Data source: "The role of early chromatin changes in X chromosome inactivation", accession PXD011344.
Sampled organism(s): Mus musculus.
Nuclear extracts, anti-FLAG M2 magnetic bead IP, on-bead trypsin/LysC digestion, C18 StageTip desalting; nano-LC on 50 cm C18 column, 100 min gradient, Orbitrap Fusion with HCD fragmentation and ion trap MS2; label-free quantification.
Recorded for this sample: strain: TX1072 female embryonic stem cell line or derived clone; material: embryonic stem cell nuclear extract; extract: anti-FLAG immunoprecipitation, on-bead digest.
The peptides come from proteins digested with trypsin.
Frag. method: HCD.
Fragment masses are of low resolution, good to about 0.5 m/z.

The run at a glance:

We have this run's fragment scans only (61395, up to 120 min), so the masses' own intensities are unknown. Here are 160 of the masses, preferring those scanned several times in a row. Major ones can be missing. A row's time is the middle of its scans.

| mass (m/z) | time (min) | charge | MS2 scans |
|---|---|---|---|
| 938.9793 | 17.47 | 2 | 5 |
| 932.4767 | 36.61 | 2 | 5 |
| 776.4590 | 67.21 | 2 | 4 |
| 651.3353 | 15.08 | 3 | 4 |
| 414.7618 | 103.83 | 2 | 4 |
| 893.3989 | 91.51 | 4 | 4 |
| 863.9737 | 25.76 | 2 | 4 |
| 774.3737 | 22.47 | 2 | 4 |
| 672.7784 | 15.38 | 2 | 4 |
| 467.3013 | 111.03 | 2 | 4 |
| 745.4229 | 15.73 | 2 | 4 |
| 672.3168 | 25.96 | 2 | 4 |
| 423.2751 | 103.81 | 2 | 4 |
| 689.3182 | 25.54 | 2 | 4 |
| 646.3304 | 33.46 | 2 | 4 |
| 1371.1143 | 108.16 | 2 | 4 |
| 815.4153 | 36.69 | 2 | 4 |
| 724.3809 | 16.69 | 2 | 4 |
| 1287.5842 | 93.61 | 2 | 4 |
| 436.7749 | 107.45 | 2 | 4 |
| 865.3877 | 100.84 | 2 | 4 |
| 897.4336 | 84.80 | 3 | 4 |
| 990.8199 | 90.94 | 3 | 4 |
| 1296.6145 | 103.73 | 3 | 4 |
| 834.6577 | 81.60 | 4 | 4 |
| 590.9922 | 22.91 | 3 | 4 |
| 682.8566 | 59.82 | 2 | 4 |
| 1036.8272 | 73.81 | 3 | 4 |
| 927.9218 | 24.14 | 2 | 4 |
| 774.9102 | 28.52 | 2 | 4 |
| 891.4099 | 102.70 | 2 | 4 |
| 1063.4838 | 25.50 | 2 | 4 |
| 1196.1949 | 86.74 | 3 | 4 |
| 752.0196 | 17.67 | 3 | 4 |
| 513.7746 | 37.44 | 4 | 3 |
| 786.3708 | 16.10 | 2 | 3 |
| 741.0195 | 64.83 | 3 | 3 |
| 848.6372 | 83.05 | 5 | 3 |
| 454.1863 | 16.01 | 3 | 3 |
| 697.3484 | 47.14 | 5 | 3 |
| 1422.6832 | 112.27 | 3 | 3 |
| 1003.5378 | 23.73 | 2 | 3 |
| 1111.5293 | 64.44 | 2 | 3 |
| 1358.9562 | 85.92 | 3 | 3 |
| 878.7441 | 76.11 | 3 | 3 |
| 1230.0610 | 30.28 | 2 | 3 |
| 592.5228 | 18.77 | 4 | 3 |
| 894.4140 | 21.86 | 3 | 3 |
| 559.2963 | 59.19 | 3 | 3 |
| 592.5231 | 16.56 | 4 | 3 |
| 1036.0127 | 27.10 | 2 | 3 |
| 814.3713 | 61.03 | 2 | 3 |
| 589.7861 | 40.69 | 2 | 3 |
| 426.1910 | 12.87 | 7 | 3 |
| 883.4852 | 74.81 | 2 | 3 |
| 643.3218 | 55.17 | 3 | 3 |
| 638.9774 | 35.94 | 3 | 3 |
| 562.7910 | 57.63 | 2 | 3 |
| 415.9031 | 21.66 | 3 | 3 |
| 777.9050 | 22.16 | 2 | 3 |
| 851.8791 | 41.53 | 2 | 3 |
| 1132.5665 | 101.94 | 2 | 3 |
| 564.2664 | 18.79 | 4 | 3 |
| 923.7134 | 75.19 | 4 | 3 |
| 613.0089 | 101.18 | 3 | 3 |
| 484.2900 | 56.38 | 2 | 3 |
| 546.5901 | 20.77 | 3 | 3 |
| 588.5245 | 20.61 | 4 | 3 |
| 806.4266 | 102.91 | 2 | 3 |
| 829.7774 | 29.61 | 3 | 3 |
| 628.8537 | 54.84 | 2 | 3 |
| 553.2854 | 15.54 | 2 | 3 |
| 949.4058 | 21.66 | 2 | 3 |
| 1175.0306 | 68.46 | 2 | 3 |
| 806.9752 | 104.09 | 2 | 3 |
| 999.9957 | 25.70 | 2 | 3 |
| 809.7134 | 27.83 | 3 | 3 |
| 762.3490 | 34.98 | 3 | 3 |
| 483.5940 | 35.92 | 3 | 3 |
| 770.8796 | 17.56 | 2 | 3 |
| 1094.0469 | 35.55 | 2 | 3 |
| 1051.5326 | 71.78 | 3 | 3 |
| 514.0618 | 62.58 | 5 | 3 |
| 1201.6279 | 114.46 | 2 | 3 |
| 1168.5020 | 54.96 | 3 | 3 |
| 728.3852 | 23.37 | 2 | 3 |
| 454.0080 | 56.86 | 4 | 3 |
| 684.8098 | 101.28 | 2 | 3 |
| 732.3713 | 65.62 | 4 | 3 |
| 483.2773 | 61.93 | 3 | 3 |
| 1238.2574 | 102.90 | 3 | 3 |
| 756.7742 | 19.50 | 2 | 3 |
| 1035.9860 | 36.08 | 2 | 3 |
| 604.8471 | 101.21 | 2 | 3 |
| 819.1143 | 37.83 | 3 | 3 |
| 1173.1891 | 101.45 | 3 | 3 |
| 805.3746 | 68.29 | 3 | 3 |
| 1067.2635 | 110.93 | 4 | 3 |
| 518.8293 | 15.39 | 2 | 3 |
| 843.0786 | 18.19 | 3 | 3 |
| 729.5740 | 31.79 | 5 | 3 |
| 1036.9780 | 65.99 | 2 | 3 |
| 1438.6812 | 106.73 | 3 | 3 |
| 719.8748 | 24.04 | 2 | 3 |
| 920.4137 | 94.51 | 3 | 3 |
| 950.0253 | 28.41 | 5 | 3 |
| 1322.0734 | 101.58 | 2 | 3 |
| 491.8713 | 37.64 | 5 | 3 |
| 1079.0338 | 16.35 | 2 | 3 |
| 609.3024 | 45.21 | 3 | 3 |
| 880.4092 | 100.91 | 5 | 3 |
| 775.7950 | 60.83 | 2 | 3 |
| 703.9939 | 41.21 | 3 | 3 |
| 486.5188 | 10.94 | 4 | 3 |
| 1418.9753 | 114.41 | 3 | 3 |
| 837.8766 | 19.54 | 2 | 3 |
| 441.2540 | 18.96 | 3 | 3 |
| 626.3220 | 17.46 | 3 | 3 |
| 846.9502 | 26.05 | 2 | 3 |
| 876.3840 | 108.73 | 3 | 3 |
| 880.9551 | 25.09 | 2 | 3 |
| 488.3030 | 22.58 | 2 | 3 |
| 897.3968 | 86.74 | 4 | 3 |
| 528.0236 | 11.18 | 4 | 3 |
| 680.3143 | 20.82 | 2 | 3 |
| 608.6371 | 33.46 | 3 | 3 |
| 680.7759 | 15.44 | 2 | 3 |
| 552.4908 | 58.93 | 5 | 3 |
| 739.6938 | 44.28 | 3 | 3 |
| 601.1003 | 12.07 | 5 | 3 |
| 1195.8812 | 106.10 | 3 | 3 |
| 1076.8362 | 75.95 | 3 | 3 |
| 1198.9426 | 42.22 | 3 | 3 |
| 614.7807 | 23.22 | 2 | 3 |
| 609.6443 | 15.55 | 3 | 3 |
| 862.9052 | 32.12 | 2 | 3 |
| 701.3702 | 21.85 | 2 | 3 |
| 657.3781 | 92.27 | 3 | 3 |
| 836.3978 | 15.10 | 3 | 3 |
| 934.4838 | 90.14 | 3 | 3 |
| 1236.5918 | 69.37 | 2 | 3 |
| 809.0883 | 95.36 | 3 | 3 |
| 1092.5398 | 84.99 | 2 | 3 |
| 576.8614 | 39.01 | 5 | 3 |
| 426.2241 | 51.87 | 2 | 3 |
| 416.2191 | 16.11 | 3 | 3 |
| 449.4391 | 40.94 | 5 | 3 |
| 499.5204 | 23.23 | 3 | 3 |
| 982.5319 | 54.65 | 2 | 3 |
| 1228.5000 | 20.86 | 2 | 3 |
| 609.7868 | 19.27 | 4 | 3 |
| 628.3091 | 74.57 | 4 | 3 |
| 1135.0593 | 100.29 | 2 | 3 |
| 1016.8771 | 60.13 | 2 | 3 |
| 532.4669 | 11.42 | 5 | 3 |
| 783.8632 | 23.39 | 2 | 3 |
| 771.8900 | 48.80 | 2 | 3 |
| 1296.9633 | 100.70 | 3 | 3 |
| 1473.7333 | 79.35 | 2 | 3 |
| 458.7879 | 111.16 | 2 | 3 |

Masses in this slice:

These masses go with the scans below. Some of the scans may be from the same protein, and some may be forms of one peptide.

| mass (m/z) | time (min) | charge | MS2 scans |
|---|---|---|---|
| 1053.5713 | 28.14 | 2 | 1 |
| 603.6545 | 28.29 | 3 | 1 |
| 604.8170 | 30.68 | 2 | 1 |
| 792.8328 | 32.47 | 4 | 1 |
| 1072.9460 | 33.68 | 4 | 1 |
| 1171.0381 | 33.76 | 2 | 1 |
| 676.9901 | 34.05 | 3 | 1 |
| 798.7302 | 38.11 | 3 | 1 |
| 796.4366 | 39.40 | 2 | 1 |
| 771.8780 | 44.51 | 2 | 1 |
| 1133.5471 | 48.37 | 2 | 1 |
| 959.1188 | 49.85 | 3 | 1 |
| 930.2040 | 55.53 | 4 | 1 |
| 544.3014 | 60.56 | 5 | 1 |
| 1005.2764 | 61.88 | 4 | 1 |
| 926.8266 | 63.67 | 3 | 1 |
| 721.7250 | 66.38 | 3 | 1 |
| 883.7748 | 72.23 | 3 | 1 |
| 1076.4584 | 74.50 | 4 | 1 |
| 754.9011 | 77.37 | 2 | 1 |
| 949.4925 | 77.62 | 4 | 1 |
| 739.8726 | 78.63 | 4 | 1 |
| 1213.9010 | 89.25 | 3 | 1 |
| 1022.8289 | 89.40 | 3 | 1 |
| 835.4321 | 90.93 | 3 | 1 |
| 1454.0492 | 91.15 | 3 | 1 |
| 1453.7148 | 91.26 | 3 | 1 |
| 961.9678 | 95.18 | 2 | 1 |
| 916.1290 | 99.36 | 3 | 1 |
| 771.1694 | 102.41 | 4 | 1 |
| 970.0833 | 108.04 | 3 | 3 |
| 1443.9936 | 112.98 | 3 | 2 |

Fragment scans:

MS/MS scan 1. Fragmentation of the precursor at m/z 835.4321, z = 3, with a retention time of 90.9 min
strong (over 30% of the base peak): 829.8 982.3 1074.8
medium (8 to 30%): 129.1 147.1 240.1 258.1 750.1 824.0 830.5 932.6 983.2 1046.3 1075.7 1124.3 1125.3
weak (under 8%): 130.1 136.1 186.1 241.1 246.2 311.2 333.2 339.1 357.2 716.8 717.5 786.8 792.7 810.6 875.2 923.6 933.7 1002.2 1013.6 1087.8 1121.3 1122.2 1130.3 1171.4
Explained peaks: 147.1 y(1)+ +K, 246.2 y(2)+ +V, 333.2 y(3)+ +S, 810.6 y(13)++, 875.2 y(14)++ +E, 932.6 y(15)++ +D, 982.3 y(16)++ +V, 1046.3 y(17)++ +K, 1074.8 y(18)++ +G, 716.8 y(18)+++, 1124.3 y(19)++ +V, 750.1 y(19)+++, 792.7 y(20)+++ +Q, 258.1 b(2)+ +EQ, 357.2 b(3)+ +V, 1130.3 b(19)++, 129.1 y(1)-H2O+, 240.1 b(2)-H2O+, 339.1 b(3)-H2O+, 829.8 parent-H2O+++, 136.1 imm Y
Putative peptide: EQVGKVDEIFGQLRDFYFSVK
Match confidence: confident
Alternatives: none close
Protein: H/ACA ribonucleoprotein complex subunit 1 (Gar1, Q9CY66)

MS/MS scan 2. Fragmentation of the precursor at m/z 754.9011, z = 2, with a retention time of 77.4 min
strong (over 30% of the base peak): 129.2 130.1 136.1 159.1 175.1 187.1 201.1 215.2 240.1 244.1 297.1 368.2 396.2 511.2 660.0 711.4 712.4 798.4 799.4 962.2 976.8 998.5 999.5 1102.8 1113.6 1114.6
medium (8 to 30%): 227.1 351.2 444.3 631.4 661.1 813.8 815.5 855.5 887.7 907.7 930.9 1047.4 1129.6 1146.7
Explained peaks: 244.1 y(2)+ +PK, 444.3 y(4)+ +SL, 711.4 y(7)+ +PVA, 798.4 y(8)+ +S, 998.5 y(10)+ +SL, 1113.6 y(11)+ +D, 240.1 b(2)+ +(-17.03)-QQ, 297.1 b(3)+ +G, 396.2 b(4)+ +V, 511.2 b(5)+ +D, 129.2 y(1)-H2O+, 227.1 y(2)-NH3+, 1047.4 b(11)-H2O+, 368.2 a(4)+, 799.4 y(8)+ iso1, 1114.6 y(11)+ iso1
Putative peptide: (-17.03)-QQGVDSLSPVASLPK
Match confidence: confident
Alternatives: none close
Protein: Zinc finger MYM-type protein 2 (Zmym2, Q9CU65) (or a close relative)

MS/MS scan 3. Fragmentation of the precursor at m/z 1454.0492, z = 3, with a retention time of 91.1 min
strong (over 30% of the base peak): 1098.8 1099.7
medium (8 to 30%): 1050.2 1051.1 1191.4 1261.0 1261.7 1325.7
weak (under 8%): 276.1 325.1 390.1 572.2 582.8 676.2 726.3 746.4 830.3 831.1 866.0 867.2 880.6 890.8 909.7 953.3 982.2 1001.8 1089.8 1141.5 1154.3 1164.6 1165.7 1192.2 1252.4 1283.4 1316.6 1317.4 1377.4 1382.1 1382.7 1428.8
Explained peaks: 880.6 y(8)+, 1164.6 y(10)+ +QR, 582.8 y(10)++, 830.3 y(15)++, 866.0 y(16)++ +A, 909.7 y(17)++ +S, 1050.2 y(20)++ +PPS, 1098.8 y(21)++ +P, 1261.0 y(24)++ +PVQ, 1325.7 y(25)++ +E, 276.1 b(2)+ +FQ, 390.1 b(3)+ +N, 1252.4 b(11)+, 1261.7 y(11)-H2O+, 1165.7 y(10)+ iso1
Putative peptide: FQNSSVEDDDDVVFIEPVQPPPSSAPLVADQRPITFTSSK at M+1
Match confidence: leaning
Alternatives: FQNSSVEDDDDVVFIEPVQ(+0.98)PPPSSAPLVADQRPITFTSSK (doubtful)
Protein: Zinc finger MYM-type protein 2 (Zmym2, Q9CU65)

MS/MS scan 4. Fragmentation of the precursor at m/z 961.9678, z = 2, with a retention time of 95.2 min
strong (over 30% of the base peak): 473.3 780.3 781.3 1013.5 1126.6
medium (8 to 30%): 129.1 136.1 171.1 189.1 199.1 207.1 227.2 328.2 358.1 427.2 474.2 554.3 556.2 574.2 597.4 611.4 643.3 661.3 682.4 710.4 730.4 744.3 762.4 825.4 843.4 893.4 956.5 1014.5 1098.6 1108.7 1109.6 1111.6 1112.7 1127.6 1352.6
Explained peaks: 597.4 y(5)+, 744.3 y(6)+ +M(+15.99), 1014.5 y(9)+ +NVG, 227.2 b(2)+ +LI, 762.4 b(6)+, 199.1 a(2)+
Putative peptide: LIWSFDFNVGM(+15.99)AFGFR
Match confidence: leaning
Alternatives: none close
Protein: ATP-binding cassette transporter sub-family A member 15 (Abca15, Q6XBG2), if the peptide is right

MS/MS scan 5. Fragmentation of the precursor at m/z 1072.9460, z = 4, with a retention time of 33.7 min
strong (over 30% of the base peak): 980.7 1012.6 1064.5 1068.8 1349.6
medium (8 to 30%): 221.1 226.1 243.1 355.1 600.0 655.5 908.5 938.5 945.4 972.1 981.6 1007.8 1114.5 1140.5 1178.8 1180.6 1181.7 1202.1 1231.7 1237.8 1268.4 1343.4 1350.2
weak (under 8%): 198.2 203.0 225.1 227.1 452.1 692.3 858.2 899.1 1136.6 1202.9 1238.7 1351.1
Explained peaks: 908.5 y(8)+, 1007.8 y(9)+ +V, 1064.5 y(10)+ +G, 899.1 y(16)++, 1140.5 y(31)+++, 1178.8 y(32)+++ +D, 1349.6 y(37)+++, 243.1 b(2)+ +QN, 1114.5 b(10)+, 225.1 b(2)-H2O+, 226.1 b(2)-NH3+, 452.1 b(4)-NH3+, 1237.8 y(23)++ or b(23)-H2O++
Putative peptide: QNPEQSADEDAEKNEEDSEGSSDEDEDEDGVGNTTFLKK at M+1
Match confidence: fairly confident
Alternatives: none close
Protein: Eukaryotic translation initiation factor 3 subunit C (Eif3c, Q8R1B4)

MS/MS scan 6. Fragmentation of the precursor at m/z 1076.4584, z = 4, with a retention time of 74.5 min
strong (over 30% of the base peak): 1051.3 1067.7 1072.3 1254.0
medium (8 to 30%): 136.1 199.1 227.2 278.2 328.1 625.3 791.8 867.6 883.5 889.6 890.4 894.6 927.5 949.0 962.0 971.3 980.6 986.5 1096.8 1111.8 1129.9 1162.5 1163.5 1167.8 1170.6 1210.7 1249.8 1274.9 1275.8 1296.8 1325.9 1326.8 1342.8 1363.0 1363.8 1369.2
Explained peaks: -
Putative peptide: none found

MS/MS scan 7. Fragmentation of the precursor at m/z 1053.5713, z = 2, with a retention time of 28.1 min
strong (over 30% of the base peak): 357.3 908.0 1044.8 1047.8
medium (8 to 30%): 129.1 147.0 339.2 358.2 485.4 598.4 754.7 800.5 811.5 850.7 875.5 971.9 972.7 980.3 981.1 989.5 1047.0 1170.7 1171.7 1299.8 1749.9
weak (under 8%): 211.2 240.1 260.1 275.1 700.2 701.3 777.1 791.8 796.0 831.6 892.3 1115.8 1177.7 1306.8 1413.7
Explained peaks: 147.0 y(1)+ +K, 260.1 y(2)+ +L, 357.3 y(3)+ +P, 485.4 y(4)+ +K, 598.4 y(5)+ +I, 800.5 y(7)+ +SD, 1170.7 y(10)+ +LKE, 1299.8 y(11)+ +E, 850.7 y(15)++, 908.0 y(16)++ +D, 1177.7 b(10)+, 1306.8 b(11)+ +E, 811.5 b(14)++ +SDI, 1749.9 b(15)+ +K, 875.5 b(15)++, 129.1 y(1)-H2O+, 339.2 y(3)-H2O+, 275.1 b(2)-NH3+, 1044.8 parent-H2O++, 358.2 y(3)+ iso1
Putative peptide: YKDGTELELKESDIKPLK
Match confidence: confident
Alternatives: none close
Protein: Delta(14)-sterol reductase LBR (Lbr, Q3U9G9)

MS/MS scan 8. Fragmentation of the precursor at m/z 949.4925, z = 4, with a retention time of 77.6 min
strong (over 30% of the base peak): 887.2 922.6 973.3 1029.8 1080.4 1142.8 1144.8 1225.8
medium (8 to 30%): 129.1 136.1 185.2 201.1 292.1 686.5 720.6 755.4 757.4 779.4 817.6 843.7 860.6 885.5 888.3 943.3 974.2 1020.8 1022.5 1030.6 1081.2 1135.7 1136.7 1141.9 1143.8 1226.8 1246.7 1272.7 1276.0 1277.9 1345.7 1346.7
Explained peaks: 885.5 y(8)+, 1022.5 y(9)+ +H, 1135.7 y(10)+ +L, 1272.7 y(11)+ +H, 686.5 y(12)++ +V, 779.4 y(14)++ +SV, 843.7 y(15)++ +Q, 887.2 y(16)++ +S, 922.6 y(17)++ +A, 973.3 y(18)++ +T, 1029.8 y(19)++ +L, 1080.4 y(20)++ +T, 720.6 y(20)+++, 1225.8 y(22)++ +YQ, 817.6 y(22)+++, 201.1 b(2)+ +SL, 1246.7 b(11)+, 1345.7 b(12)+ +V, 1020.8 y(19)-H2O++, 136.1 imm Y, 1136.7 y(10)+ iso1, 1346.7 b(12)+ iso1
Putative peptide: SLKETTEQLSEVYQTLTASQSVVHLHPTVQPSTR
Match confidence: confident
Alternatives: none close
Protein: Centromere-associated protein E (Cenpe, Q6RT24)

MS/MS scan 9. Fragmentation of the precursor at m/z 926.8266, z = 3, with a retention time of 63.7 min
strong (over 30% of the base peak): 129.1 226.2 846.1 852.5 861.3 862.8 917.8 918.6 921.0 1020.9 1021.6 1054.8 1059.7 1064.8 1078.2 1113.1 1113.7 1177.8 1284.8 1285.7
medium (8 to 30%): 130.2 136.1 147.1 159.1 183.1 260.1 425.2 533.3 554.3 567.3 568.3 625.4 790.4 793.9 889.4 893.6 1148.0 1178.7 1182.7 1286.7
Explained peaks: 147.1 y(1)+ +K, 159.1 y(3)++ +LG, 567.3 y(10)++, 862.8 y(15)++, 1020.9 y(18)++ +TQS, 1113.1 y(20)++ +AL, 1177.8 y(21)++ +E, 852.5 y(23)+++ +SL, 425.2 b(4)+, 554.3 b(5)+ +E, 625.4 b(6)+ +A, 1054.8 b(10)+, 1059.7 b(19)++, 129.1 y(1)-H2O+, 1182.7 a(11)+, 921.0 parent-H2O+++
Putative peptide: (-17.03)-QISLEALTQSRPKPISQEQTENLGK
Match confidence: fairly confident
Alternatives: none close
Protein: Ubiquitin carboxyl-terminal hydrolase 26 (Usp26, Q99MX1)

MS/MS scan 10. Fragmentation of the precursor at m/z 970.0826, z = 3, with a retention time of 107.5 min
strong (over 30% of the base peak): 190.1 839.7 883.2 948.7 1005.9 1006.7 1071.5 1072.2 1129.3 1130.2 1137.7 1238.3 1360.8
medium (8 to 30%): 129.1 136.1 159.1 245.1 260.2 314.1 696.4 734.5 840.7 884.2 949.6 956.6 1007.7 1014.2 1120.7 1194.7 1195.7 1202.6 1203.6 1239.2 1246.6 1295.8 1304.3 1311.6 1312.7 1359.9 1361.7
Explained peaks: 260.2 y(2)+ +LK, 696.4 y(6)+, 1311.6 y(11)+, 734.5 y(12)++ +R, 839.7 y(14)++ +PL, 883.2 y(15)++ +S, 948.7 y(16)++ +M, 1005.9 y(17)++ +D, 1071.5 y(18)++ +M, 1129.3 y(19)++ +D, 1194.7 y(20)++ +M, 1238.3 y(21)++ +S, 1295.8 y(22)++ +D, 1359.9 y(23)++ +E, 190.1 b(1)+ +(+42.01)-M(+15.99), 129.1 y(1)-H2O+, 136.1 imm Y, 1312.7 y(11)+ iso1
Putative peptide: (+42.01)-M(+15.99)EDSMDMDMSPLRPQNYLFGCELK
Match confidence: fairly confident
Alternatives: (+42.01)-MEDSM(+15.99)DMDMSPLRPQNYLFGCELK (doubtful)
Same sequence; the site is what is uncertain.
Protein: Nucleophosmin (Npm1, Q61937)

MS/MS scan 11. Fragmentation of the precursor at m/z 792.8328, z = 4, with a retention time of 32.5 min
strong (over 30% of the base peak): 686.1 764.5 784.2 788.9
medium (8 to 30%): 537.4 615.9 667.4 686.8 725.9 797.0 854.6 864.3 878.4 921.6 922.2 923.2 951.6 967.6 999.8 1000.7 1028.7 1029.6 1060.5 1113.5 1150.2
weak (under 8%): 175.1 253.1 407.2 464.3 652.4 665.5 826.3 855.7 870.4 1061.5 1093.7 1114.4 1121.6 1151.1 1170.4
Explained peaks: 175.1 y(1)+ +R, 537.4 y(4)+ +FQS, 652.4 y(5)+ +D, 826.3 y(7)+ +SS, 1060.5 y(9)+ +FS, 797.0 y(14)++, 854.6 y(15)++ +D, 923.2 y(16)++ +H, 615.9 y(16)+++, 951.6 y(17)++ +G, 667.4 y(18)+++ +P, 1028.7 y(19)++ +G, 686.1 y(19)+++, 1121.6 y(21)++ +GE, 1150.2 y(22)++ +G, 864.3 y(24)+++ +YQ, 407.2 b(4)+, 870.4 b(8)+, 1113.5 b(11)+ +GGE, 1170.4 b(12)+ +G, 788.9 b(16)++, 665.5 b(20)+++, 878.4 b(26)+++, 999.8 y(18)++ or y(28)+++, 1114.4 b(11)+ iso1
Putative peptide: DGPHGDYQGGEGPGHDFRGGDFSSSDFQSR
Match confidence: confident
Alternatives: none close
Protein: RNA binding motif protein 6 (Rbm6, S4R1W5)

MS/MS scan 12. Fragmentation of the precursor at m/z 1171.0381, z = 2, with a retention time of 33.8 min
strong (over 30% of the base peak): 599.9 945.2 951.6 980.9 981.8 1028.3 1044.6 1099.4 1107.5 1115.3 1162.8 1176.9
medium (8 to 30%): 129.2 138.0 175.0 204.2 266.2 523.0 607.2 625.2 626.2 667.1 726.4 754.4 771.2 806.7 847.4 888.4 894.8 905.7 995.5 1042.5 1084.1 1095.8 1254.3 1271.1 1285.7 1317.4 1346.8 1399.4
Explained peaks: 175.0 y(1)+ +R, 888.4 y(8)+, 266.2 b(2)+ +KH, 625.2 b(5)+ +EDD, 754.4 b(6)+ +E, 1084.1 b(19)++, 607.2 b(5)-H2O+, 726.4 a(6)+
Putative peptide: KHEDDEPVFEQVENTANPSR
Match confidence: fairly confident
Alternatives: none close
Protein: Zinc finger MYM-type protein 2 (Zmym2, Q9CU65)

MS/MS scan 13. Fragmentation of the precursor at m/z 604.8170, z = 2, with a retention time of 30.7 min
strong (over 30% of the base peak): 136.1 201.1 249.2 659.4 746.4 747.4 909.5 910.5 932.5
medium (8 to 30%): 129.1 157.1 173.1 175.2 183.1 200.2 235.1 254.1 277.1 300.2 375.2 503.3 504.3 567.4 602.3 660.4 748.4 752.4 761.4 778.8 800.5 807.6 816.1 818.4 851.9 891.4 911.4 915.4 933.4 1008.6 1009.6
Explained peaks: 175.2 y(1)+ +R, 375.2 y(3)+ +SL, 503.3 y(4)+ +Q, 602.3 y(5)+ +V, 659.4 y(6)+ +G, 746.4 y(7)+ +S, 909.5 y(8)+ +Y, 1008.6 y(9)+ +V, 201.1 b(2)+ +EA, 300.2 b(3)+ +V, 157.1 y(1)-H2O+, 183.1 b(2)-H2O+, 173.1 a(2)+, 136.1 imm Y, 660.4 y(6)+ iso1, 747.4 y(7)+ iso1, 910.5 y(8)+ iso1, 1009.6 y(9)+ iso1
Putative peptide: EAVYSGVQSLR
Match confidence: confident
Alternatives: none close
Protein: Zinc finger CCCH-type antiviral protein 1 (Zc3hav1, Q3UPF5)

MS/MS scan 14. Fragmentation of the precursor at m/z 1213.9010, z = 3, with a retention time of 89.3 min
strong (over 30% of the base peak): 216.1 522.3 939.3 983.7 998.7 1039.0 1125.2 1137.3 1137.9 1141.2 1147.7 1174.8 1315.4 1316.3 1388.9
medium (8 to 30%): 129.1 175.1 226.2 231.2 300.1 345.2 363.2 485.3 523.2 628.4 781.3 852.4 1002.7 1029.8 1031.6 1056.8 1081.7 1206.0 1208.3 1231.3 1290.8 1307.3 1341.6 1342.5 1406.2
Explained peaks: 781.3 y(7)+, 852.4 y(8)+ +A, 939.3 y(9)+ +S, 1002.7 y(20)++, 1081.7 y(22)++ +SA, 1125.2 y(23)++ +S, 1174.8 y(24)++ +V, 1231.3 y(25)++ +L, 1315.4 y(27)++ +PA, 1388.9 y(28)++ +F, 216.1 b(2)+ +NT, 363.2 b(3)+ +F, 129.1 y(1)-H2O+, 345.2 b(3)-H2O+, 1208.3 parent-H2O+++
Putative peptide: NTFQEEDFPALVSSAPKPSSAPSSLISAWNSGCSK
Match confidence: fairly confident
Alternatives: none close
Protein: E3 ubiquitin-protein ligase ZNF598 (Znf598, Q80YR4)

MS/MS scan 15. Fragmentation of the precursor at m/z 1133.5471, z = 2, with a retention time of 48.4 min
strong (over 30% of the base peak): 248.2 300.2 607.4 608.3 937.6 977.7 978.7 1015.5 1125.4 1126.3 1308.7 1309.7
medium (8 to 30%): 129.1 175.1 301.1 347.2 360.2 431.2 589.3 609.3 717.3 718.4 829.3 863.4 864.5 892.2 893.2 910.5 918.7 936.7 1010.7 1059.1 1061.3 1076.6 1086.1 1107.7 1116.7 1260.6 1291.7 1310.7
Explained peaks: 248.2 y(2)+ +TK, 347.2 y(3)+ +V, 607.4 y(5)+ +PY, 863.4 y(7)+ +KQ, 1308.7 y(11)+, 918.7 y(15)++, 300.2 b(3)+ +LGE, 431.2 b(4)+ +M, 129.1 y(1)-H2O+, 718.4 y(6)-NH3+, 1291.7 y(11)-NH3+, 589.3 a(5)+ or y(5)-H2O+, 1125.4 parent-NH3++, 608.3 y(5)+ iso1
Putative peptide: LGEMWNNLSDNEKQPYVTK
Match confidence: fairly confident
Alternatives: none close
Protein: High mobility group protein B3 (Hmgb3, O54879)

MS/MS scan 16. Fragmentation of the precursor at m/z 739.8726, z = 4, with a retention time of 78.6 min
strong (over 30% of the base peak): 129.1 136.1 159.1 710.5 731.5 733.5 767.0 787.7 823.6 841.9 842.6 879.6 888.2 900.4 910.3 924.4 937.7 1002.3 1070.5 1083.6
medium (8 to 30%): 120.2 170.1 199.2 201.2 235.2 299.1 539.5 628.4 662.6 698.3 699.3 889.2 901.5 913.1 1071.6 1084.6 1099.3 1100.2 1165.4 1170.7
Explained peaks: 710.5 y(12)++, 767.0 y(13)++ +L, 823.6 y(14)++ +I, 888.2 y(15)++ +E, 937.7 y(16)++ +V, 1002.3 y(17)++ +E, 1165.4 y(19)++ +YY, 924.4 y(24)+++, 628.4 b(6)+, 129.1 y(1)-H2O+, 1083.6 y(18)++ or b(9)+, 136.1 imm Y, 159.1 imm W
Putative peptide: WPGSSLYYEVEILSHDNKSQLYTVK
Match confidence: fairly confident
Alternatives: none close
Protein: Delta(14)-sterol reductase LBR (Lbr, Q3U9G9)

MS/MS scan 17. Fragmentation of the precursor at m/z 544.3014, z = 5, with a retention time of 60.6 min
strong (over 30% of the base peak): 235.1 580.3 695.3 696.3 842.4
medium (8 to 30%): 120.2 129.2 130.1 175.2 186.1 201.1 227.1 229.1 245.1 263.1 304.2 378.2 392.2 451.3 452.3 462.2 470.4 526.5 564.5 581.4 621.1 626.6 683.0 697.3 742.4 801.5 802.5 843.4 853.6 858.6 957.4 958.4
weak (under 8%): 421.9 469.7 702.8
Explained peaks: 175.2 y(1)+ +R, 801.5 y(7)+, 469.7 y(8)++ +H, 526.5 y(9)++ +I, 626.6 y(11)++ +AE, 683.0 y(12)++ +L, 186.1 b(3)++ +KEI, 742.4 b(6)+ +EEL, 564.5 b(9)++ +KQE, 621.1 b(10)++ +L
Putative peptide: KEIEELKQELILAEIHNGVEQVR
Match confidence: confident
Alternatives: none close
Protein: Aminoacyl tRNA synthase complex-interacting multifunctional protein 1 (Aimp1, P31230)

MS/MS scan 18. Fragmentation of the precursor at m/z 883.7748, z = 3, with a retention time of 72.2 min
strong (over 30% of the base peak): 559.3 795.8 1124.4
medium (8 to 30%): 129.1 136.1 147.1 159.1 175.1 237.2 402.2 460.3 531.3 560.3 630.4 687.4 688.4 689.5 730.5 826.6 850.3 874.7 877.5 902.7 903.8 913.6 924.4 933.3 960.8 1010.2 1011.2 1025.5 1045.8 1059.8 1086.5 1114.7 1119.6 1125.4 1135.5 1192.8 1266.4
Explained peaks: 147.1 y(1)+ +K, 559.3 y(4)+ +PWE, 688.4 y(5)+ +E, 924.4 y(7)+ +HV, 1025.5 y(8)+ +T, 960.8 y(15)++, 1010.2 y(16)++ +V, 1059.8 y(17)++ +V, 1192.8 y(19)++ +HE, 795.8 y(19)+++, 402.2 b(3)+ +TYH, 531.3 b(4)+ +E, 630.4 b(5)+ +V, 1086.5 b(9)+, 1045.8 b(17)++, 129.1 y(1)-H2O+, 237.2 a(2)+, 1124.4 y(9)+ or y(18)++, 877.5 parent-H2O+++, 136.1 imm Y, 159.1 imm W, 560.3 y(4)+ iso1
Putative peptide: TYHEVVDEIYFKVTHVEPWEK at M+1
Match confidence: confident
Alternatives: none close
Protein: Pre-mRNA-splicing factor 38B (Prpf38b, Q80SY5)

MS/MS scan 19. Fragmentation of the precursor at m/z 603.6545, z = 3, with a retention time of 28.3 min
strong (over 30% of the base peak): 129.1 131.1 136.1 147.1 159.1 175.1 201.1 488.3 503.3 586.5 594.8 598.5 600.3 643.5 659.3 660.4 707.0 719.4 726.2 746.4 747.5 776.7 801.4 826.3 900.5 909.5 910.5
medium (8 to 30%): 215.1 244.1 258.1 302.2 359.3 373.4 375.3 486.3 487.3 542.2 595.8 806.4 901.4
Compared with scan 13, this peptide measures about 600.32 Da heavier. Shared peaks include that scan's y(1)+, y(3)+, y(4)+, y(6)+, y(7)+ and y(8)+. Shifted by that mass: that scan's b(2)+ to 801.4 (b(9)+ here), b(3)+ to 900.5 (b(10)+ here).
Explained peaks: 175.1 y(1)+ +R, 375.3 y(3)+ +SL, 503.3 y(4)+ +Q, 302.2 y(5)++ +V, 659.3 y(6)+ +G, 746.4 y(7)+ +S, 909.5 y(8)+ +Y, 726.2 y(14)++, 776.7 y(15)++ +T, 826.3 y(16)++ +V, 159.1 b(2)+ +SA, 258.1 b(3)+ +V, 359.3 b(4)+ +T, 801.4 b(9)+, 900.5 b(10)+ +V, 486.3 y(4)-NH3+, 131.1 a(2)+, 136.1 imm Y, 660.4 y(6)+ iso1, 747.5 y(7)+ iso1, 901.4 b(10)+ iso1, 910.5 y(8)+ iso1
Putative peptide: SAVTGGKEAVYSGVQSLR
Match confidence: confident
Alternatives: none close
Protein: Zinc finger CCCH-type antiviral protein 1 (Zc3hav1, Q3UPF5)

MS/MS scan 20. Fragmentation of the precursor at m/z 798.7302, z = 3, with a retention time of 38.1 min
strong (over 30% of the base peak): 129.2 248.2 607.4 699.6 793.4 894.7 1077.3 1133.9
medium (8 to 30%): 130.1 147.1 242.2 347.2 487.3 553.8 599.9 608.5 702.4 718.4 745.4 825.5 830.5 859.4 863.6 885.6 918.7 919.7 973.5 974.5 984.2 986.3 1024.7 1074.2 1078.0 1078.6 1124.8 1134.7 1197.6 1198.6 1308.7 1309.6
Against scan 15, the neutral mass is about 128.09 Da heavier. Shared peaks include that scan's y(2)+, y(3)+, y(5)+, y(7)+, y(11)+ and y(15)++.
Explained peaks: 147.1 y(1)+ +K, 248.2 y(2)+ +T, 347.2 y(3)+ +V, 607.4 y(5)+ +PY, 863.6 y(7)+ +KQ, 553.8 y(9)++ +NE, 1308.7 y(11)+ +SD, 825.5 y(14)++ +NNL, 918.7 y(15)++ +W, 984.2 y(16)++ +M, 699.6 y(17)+++ +E, 1077.3 y(18)++ +G, 1133.9 y(19)++ +L, 242.2 b(2)+ +KL, 745.4 b(6)+, 859.4 b(7)+ +N, 973.5 b(8)+ +N, 487.3 b(8)++, 830.5 b(14)++, 894.7 b(15)++ +Q, 1024.7 b(17)++ +PY, 1074.2 b(18)++ +V, 129.2 y(1)-H2O+, 885.6 b(15)-H2O++, 718.4 y(6)-NH3+ or y(18)+++, 1124.8 b(19)++ or y(19)-H2O++, 608.5 y(5)+ iso1, 974.5 b(8)+ iso1, 1309.6 y(11)+ iso1
Putative peptide: KLGEMWNNLSDNEKQPYVTK
Match confidence: confident
Alternatives: none close
Protein: High mobility group protein B3 (Hmgb3, O54879)

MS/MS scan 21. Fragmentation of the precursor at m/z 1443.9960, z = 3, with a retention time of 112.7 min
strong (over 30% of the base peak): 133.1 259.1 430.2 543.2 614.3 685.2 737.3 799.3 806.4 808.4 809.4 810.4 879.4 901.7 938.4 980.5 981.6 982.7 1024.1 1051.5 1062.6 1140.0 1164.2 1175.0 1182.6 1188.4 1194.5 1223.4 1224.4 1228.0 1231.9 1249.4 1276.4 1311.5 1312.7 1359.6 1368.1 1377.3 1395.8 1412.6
Explained peaks: -
Putative peptide: none found

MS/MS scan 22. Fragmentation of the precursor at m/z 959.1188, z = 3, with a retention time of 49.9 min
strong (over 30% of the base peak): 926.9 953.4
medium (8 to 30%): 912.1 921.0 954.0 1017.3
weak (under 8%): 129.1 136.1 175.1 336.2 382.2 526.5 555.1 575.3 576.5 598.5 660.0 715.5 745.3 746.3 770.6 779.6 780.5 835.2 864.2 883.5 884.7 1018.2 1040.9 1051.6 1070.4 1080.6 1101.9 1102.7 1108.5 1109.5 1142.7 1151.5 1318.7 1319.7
Explained peaks: 1108.5 y(11)+, 1318.7 y(13)+ +PL, 660.0 y(13)++, 1017.3 y(19)++, 575.3 b(5)+, 884.7 b(15)++, 1101.9 y(21)-H3PO4++, 745.3 b(7)-H3PO4+, 770.6 b(13)-H2O++, 912.1 b(17)-H3PO4++ or a(8)+, 926.9 parent-H3PO4+++, 953.4 parent-H2O+++, 136.1 imm Y, 576.5 b(5)+ iso1, 746.3 b(7)-H3PO4+ iso1, 1109.5 y(11)+ iso1, 1319.7 y(13)+ iso1
Putative peptide: ESSRDTS(+79.97)PVRSFQPLGPGYGISQSSR
Match confidence: leaning
Alternatives: ESSRDTSPVRS(+79.97)FQPLGPGYGISQSSR (doubtful)
Same sequence; the site is what is uncertain.
Protein: CLIP-associating protein 2 (Clasp2, Q8BRT1)

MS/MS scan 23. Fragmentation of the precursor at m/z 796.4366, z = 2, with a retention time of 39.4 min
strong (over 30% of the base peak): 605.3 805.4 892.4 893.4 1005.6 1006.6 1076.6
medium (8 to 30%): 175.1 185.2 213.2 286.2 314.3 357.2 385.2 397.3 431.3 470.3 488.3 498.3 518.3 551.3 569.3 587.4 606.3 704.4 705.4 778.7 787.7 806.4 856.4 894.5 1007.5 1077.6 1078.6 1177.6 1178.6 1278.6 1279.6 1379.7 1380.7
Explained peaks: 175.1 y(1)+ +R, 431.3 y(4)+ +GAQ, 518.3 y(5)+ +S, 605.3 y(6)+ +S, 704.4 y(7)+ +V, 805.4 y(8)+ +T, 892.4 y(9)+ +S, 1005.6 y(10)+ +L, 1076.6 y(11)+ +A, 1177.6 y(12)+ +T, 1278.6 y(13)+ +T, 1379.7 y(14)+ +T, 213.2 b(2)+ +VL, 314.3 b(3)+ +T, 587.4 b(6)+ +TTA, 357.2 y(3)-NH3+, 397.3 b(4)-H2O+, 498.3 b(5)-H2O+, 569.3 b(6)-H2O+, 185.2 a(2)+, 286.2 a(3)+, 488.3 a(5)+, 787.7 parent-H2O++, 606.3 y(6)+ iso1, 705.4 y(7)+ iso1, 806.4 y(8)+ iso1, 893.4 y(9)+ iso1, 1006.6 y(10)+ iso1, 1077.6 y(11)+ iso1, 1178.6 y(12)+ iso1, 1279.6 y(13)+ iso1, 1380.7 y(14)+ iso1
Putative peptide: VLTTTALSTVSSGAQR
Match confidence: confident
Alternatives: none close
Protein: CLIP-associating protein 2 (Clasp2, Q8BRT1)

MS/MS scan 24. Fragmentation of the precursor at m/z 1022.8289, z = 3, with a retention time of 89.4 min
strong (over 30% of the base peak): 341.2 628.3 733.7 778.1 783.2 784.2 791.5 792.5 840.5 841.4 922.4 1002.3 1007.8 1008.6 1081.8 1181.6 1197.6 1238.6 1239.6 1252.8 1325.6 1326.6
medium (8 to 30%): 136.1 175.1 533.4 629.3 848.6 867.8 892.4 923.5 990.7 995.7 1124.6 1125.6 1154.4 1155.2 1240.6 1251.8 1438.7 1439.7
Explained peaks: -
Putative peptide: none found

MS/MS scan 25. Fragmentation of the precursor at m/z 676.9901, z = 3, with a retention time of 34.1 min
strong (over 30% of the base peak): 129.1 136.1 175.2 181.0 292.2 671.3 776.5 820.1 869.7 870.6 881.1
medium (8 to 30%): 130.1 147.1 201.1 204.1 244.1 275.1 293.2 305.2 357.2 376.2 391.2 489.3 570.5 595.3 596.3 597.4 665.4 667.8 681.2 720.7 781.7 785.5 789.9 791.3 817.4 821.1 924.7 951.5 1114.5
Explained peaks: 147.1 y(1)+ +K, 204.1 y(2)+ +G, 305.2 y(3)+ +T, 376.2 y(4)+ +A, 489.3 y(5)+ +I, 776.5 y(15)++, 820.1 y(16)++ +S, 869.7 y(17)++ +V, 292.2 b(2)+ +YQ, 391.2 b(3)+ +V, 129.1 y(1)-H2O+, 275.1 b(2)-NH3+, 671.3 parent-H2O+++, 136.1 imm Y
Putative peptide: YQVSSLCGTDNEDKIATGK
Match confidence: confident
Alternatives: none close
Protein: Zinc finger MYM-type protein 2 (Zmym2, Q9CU65)

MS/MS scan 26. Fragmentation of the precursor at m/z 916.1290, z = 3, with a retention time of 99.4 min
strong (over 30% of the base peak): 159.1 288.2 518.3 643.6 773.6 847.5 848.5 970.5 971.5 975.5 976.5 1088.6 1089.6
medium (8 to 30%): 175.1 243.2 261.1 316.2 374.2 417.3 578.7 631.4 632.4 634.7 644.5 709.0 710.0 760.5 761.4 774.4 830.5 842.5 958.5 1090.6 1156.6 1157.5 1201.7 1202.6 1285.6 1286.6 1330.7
Explained peaks: 175.1 y(1)+ +R, 288.2 y(2)+ +L, 417.3 y(3)+ +E, 518.3 y(4)+ +T, 631.4 y(5)+ +L, 316.2 y(5)++, 760.5 y(6)+ +E, 847.5 y(7)+ +S, 975.5 y(8)+ +Q, 1088.6 y(9)+ +L, 1201.7 y(10)+ +L, 1330.7 y(11)+ +E, 842.5 b(8)+, 970.5 b(9)+ +Q, 1156.6 b(10)+ +W, 578.7 b(10)++, 1285.6 b(11)+ +E, 643.6 b(11)++, 709.0 b(12)++ +M, 773.6 b(13)++ +E, 1286.6 b(22)++, 958.5 y(8)-NH3+, 159.1 imm W, 632.4 y(5)+ iso1, 848.5 y(7)+ iso1, 971.5 b(9)+ iso1, 976.5 y(8)+ iso1, 1089.6 y(9)+ iso1
Putative peptide: ATAQNKDLQWEMELLQSELTELR
Match confidence: confident
Alternatives: none close
Protein: Disks large homolog 5 (Dlg5, E9Q9R9)

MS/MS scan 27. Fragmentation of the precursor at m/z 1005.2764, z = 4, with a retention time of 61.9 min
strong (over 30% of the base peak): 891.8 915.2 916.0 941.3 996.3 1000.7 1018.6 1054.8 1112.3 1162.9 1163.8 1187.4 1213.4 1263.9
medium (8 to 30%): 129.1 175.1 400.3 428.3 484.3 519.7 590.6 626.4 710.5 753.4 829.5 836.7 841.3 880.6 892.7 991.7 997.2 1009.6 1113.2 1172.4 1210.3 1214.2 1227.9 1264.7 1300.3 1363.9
Explained peaks: -
Putative peptide: unknown

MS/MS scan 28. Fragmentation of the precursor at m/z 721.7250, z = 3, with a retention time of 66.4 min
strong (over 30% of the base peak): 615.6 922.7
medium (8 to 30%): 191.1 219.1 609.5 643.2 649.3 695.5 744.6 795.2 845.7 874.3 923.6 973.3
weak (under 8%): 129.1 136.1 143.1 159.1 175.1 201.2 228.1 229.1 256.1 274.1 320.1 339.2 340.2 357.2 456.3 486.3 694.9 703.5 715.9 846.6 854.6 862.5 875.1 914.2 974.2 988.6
Explained peaks: 175.1 y(1)+ +R, 274.1 y(2)+ +V, 862.5 y(7)+, 694.9 y(12)++, 744.6 y(13)++ +V, 795.2 y(14)++ +T, 845.7 y(15)++ +T, 874.3 y(16)++ +G, 922.7 y(17)++ +P, 615.6 y(17)+++, 973.3 y(18)++ +T, 649.3 y(18)+++, 219.1 b(2)+ +SM, 320.1 b(3)+ +T, 256.1 y(2)-H2O+, 357.2 y(3)-H2O+, 609.5 y(17)-H2O+++, 201.2 b(2)-H2O+, 456.3 b(5)-H2O+, 191.1 a(2)+, 643.2 y(18)-H2O+++ or b(13)-NH3++, 715.9 parent-H2O+++, 136.1 imm Y
Putative peptide: SMTPGTTVGSILRNPIYTVR
Match confidence: confident
Alternatives: none close
Protein: Disks large homolog 5 (Dlg5, E9Q9R9)

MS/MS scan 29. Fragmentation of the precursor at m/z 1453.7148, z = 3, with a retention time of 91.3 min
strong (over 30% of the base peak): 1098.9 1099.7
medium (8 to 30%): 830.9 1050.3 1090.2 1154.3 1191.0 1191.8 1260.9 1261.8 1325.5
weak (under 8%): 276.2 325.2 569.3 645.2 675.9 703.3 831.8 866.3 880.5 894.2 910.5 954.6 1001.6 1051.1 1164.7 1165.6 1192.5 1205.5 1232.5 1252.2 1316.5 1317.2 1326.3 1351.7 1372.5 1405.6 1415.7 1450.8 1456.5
Explained peaks: 569.3 y(5)+, 880.5 y(8)+ +PIT, 1164.7 y(10)+ +QR, 675.9 y(12)++ +AD, 830.9 y(15)++ +PLV, 1001.6 y(19)++, 1050.3 y(20)++ +P, 1098.9 y(21)++ +P, 1260.9 y(24)++ +PVQ, 1325.5 y(25)++ +E, 276.2 b(2)+ +FQ, 1351.7 b(12)+, 1450.8 b(13)+ +V, 645.2 b(6)-H2O+, 1165.6 y(10)+ iso1
Putative peptide: FQNSSVEDDDDVVFIEPVQPPPSSAPLVADQRPITFTSSK
Match confidence: fairly confident
Alternatives: none close
Protein: Zinc finger MYM-type protein 2 (Zmym2, Q9CU65)

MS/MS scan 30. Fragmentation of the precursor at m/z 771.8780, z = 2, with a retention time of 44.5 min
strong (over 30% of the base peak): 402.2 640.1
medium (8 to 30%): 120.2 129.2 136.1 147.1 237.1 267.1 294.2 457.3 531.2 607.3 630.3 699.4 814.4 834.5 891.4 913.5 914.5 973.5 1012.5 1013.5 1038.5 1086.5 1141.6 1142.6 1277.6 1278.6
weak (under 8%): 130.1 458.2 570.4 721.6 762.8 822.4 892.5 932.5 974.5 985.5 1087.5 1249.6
Explained peaks: 147.1 y(1)+ +K, 294.2 y(2)+ +F, 457.3 y(3)+ +Y, 570.4 y(4)+ +I, 699.4 y(5)+ +E, 814.4 y(6)+ +D, 913.5 y(7)+ +V, 1012.5 y(8)+ +V, 1141.6 y(9)+ +E, 1278.6 y(10)+ +H, 640.1 y(10)++, 721.6 y(11)++ +Y, 402.2 b(3)+ +TYH, 531.2 b(4)+ +E, 630.3 b(5)+ +V, 973.5 b(8)+ +VDE, 1086.5 b(9)+ +I, 1249.6 b(10)+ +Y, 129.2 y(1)-H2O+, 237.1 a(2)+, 762.8 parent-H2O++, 120.2 imm F, 136.1 imm Y, 458.2 y(3)+ iso1, 914.5 y(7)+ iso1, 974.5 b(8)+ iso1, 1013.5 y(8)+ iso1, 1087.5 b(9)+ iso1, 1142.6 y(9)+ iso1
Putative peptide: TYHEVVDEIYFK
Match confidence: confident
Alternatives: none close
Protein: Pre-mRNA-splicing factor 38B (Prpf38b, Q80SY5)

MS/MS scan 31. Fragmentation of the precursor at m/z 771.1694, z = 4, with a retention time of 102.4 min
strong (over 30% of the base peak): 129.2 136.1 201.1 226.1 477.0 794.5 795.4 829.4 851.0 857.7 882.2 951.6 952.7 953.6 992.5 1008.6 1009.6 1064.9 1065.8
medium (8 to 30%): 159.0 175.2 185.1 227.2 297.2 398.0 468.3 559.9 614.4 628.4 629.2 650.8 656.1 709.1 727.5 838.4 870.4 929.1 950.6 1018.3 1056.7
Explained peaks: 614.4 y(5)+, 727.5 y(6)+ +I, 952.7 y(8)+ +PQ, 477.0 y(8)++, 1065.8 y(9)+ +L, 870.4 y(22)+++, 829.4 b(7)+, 992.5 b(8)+ +Y, 838.4 b(14)++, 951.6 b(16)++ +PE, 1008.6 b(17)++ +N, 1064.9 b(18)++ +L, 129.2 y(1)-H2O+, 201.1 a(2)+, 136.1 imm Y, 953.6 y(8)+ iso1
Putative peptide: DLDELSRYPEDKITPENLPQILLQLK at M+1
Match confidence: fairly confident
Alternatives: none close
Protein: Matrin-3 (Matr3, Q8K310)

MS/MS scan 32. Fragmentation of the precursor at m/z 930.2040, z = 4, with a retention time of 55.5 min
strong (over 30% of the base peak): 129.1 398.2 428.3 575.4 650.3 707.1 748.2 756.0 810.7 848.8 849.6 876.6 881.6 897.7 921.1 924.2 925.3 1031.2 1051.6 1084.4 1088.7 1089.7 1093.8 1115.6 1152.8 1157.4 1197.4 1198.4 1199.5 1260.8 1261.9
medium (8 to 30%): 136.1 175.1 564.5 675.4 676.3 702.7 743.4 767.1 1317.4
Explained peaks: 675.4 y(6)+, 876.6 y(9)+ +GSG, 1093.8 y(12)+ +CGG, 702.7 y(15)++ +PLT, 767.1 y(16)++ +K, 810.7 y(17)++ +S, 1031.2 y(21)++, 1088.7 y(22)++ +D, 1152.8 y(23)++ +Q, 1260.8 y(25)++ +SE, 1317.4 y(26)++ +I, 650.3 b(6)+, 1084.4 b(10)+, 1197.4 b(11)+ +I, 129.1 y(1)-H2O+, 1157.4 b(21)++ or b(34)+++
Putative peptide: GHQQAQDTSMISEQDSQLLSKPLTCGGGSGIVQSTK at M+1
Match confidence: fairly confident
Alternatives: none close
Protein: Centromere-associated protein E (Cenpe, Q6RT24)

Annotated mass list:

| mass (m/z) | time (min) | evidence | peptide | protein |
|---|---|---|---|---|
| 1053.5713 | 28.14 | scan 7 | YKDGTELELKESDIKPLK | Lbr |
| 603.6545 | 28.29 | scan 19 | SAVTGGKEAVYSGVQSLR | Zc3hav1 |
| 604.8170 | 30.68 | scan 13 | EAVYSGVQSLR | Zc3hav1 |
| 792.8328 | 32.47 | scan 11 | DGPHGDYQGGEGPGHDFRGGDFSSSDFQSR | Rbm6 |
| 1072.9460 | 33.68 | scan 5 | QNPEQSADEDAEKNEEDSEGSSDEDEDEDGVGNTTFLKK at M+1 | Eif3c |
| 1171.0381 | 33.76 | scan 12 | KHEDDEPVFEQVENTANPSR | Zmym2 |
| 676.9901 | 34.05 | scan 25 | YQVSSLCGTDNEDKIATGK | Zmym2 |
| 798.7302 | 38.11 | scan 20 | KLGEMWNNLSDNEKQPYVTK | Hmgb3 |
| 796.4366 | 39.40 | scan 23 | VLTTTALSTVSSGAQR | Clasp2 |
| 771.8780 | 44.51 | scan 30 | TYHEVVDEIYFK | Prpf38b |
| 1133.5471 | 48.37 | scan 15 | LGEMWNNLSDNEKQPYVTK | Hmgb3 |
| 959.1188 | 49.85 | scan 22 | ESSRDTS(+79.97)PVRSFQPLGPGYGISQSSR (site uncertain) | Clasp2 |
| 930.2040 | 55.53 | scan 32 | GHQQAQDTSMISEQDSQLLSKPLTCGGGSGIVQSTK at M+1 | Cenpe |
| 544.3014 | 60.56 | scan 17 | KEIEELKQELILAEIHNGVEQVR | Aimp1 |
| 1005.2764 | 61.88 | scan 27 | no label | - |
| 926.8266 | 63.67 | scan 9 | (-17.03)-QISLEALTQSRPKPISQEQTENLGK | Usp26 |
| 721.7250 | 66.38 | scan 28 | SMTPGTTVGSILRNPIYTVR | Dlg5 |
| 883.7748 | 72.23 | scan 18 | TYHEVVDEIYFKVTHVEPWEK at M+1 | Prpf38b |
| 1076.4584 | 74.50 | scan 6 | no label | - |
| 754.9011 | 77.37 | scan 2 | (-17.03)-QQGVDSLSPVASLPK | Zmym2 (or a close relative) |
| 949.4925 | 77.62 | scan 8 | SLKETTEQLSEVYQTLTASQSVVHLHPTVQPSTR | Cenpe |
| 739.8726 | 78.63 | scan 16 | WPGSSLYYEVEILSHDNKSQLYTVK | Lbr |
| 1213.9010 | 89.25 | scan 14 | NTFQEEDFPALVSSAPKPSSAPSSLISAWNSGCSK | Znf598 |
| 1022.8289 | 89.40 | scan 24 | no label | - |
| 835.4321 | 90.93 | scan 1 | EQVGKVDEIFGQLRDFYFSVK | Gar1 |
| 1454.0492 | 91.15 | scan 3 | FQNSSVEDDDDVVFIEPVQPPPSSAPLVADQRPITFTSSK at M+1 (modification uncertain) | Zmym2 |
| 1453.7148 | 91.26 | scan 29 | FQNSSVEDDDDVVFIEPVQPPPSSAPLVADQRPITFTSSK | Zmym2 |
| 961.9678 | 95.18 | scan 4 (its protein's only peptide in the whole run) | LIWSFDFNVGM(+15.99)AFGFR (uncertain) | Abca15, if the peptide is right (rests on one peptide) |
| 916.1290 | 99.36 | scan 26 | ATAQNKDLQWEMELLQSELTELR | Dlg5 |
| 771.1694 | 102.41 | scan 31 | DLDELSRYPEDKITPENLPQILLQLK at M+1 | Matr3 |
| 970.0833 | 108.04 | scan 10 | (+42.01)-M(+15.99)EDSMDMDMSPLRPQNYLFGCELK (site uncertain) | Npm1 |
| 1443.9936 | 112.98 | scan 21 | no label | - |

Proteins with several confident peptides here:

- Scans 2, 3, 12, 25 and 29: 4 peptides of Zinc finger MYM-type protein 2 (Zmym2, Q9CU65). These scans cover residues 49-88, 298-312, 1261-1279 and 1281-1300 of its 1376 residues. 1 of the peptides could also come from a close relative.
- Scans 7 and 16: 2 peptides of Delta(14)-sterol reductase LBR (Lbr, Q3U9G9). These scans cover residues 16-58 of its 626 residues.
- Scans 8 and 32: 2 peptides of Centromere-associated protein E (Cenpe, Q6RT24). These scans cover residues 2169-2202 and 2281-2316 of its 2474 residues.
- Scans 13 and 19: 2 peptides of Zinc finger CCCH-type antiviral protein 1 (Zc3hav1, Q3UPF5). These scans cover residues 498-515 of its 946 residues.
- Scans 15 and 20: 2 peptides of High mobility group protein B3 (Hmgb3, O54879). These scans cover residues 126-145 of its 200 residues.
- Scans 18 and 30: 2 peptides of Pre-mRNA-splicing factor 38B (Prpf38b, Q80SY5). These scans cover residues 82-102 of its 542 residues.
- Scans 22 and 23: 2 peptides of CLIP-associating protein 2 (Clasp2, Q8BRT1). These scans cover residues 473-488 and 541-566 of its 1286 residues.
- Scans 26 and 28: 2 peptides of Disks large homolog 5 (Dlg5, E9Q9R9). These scans cover residues 386-408 and 1181-1200 of its 1921 residues.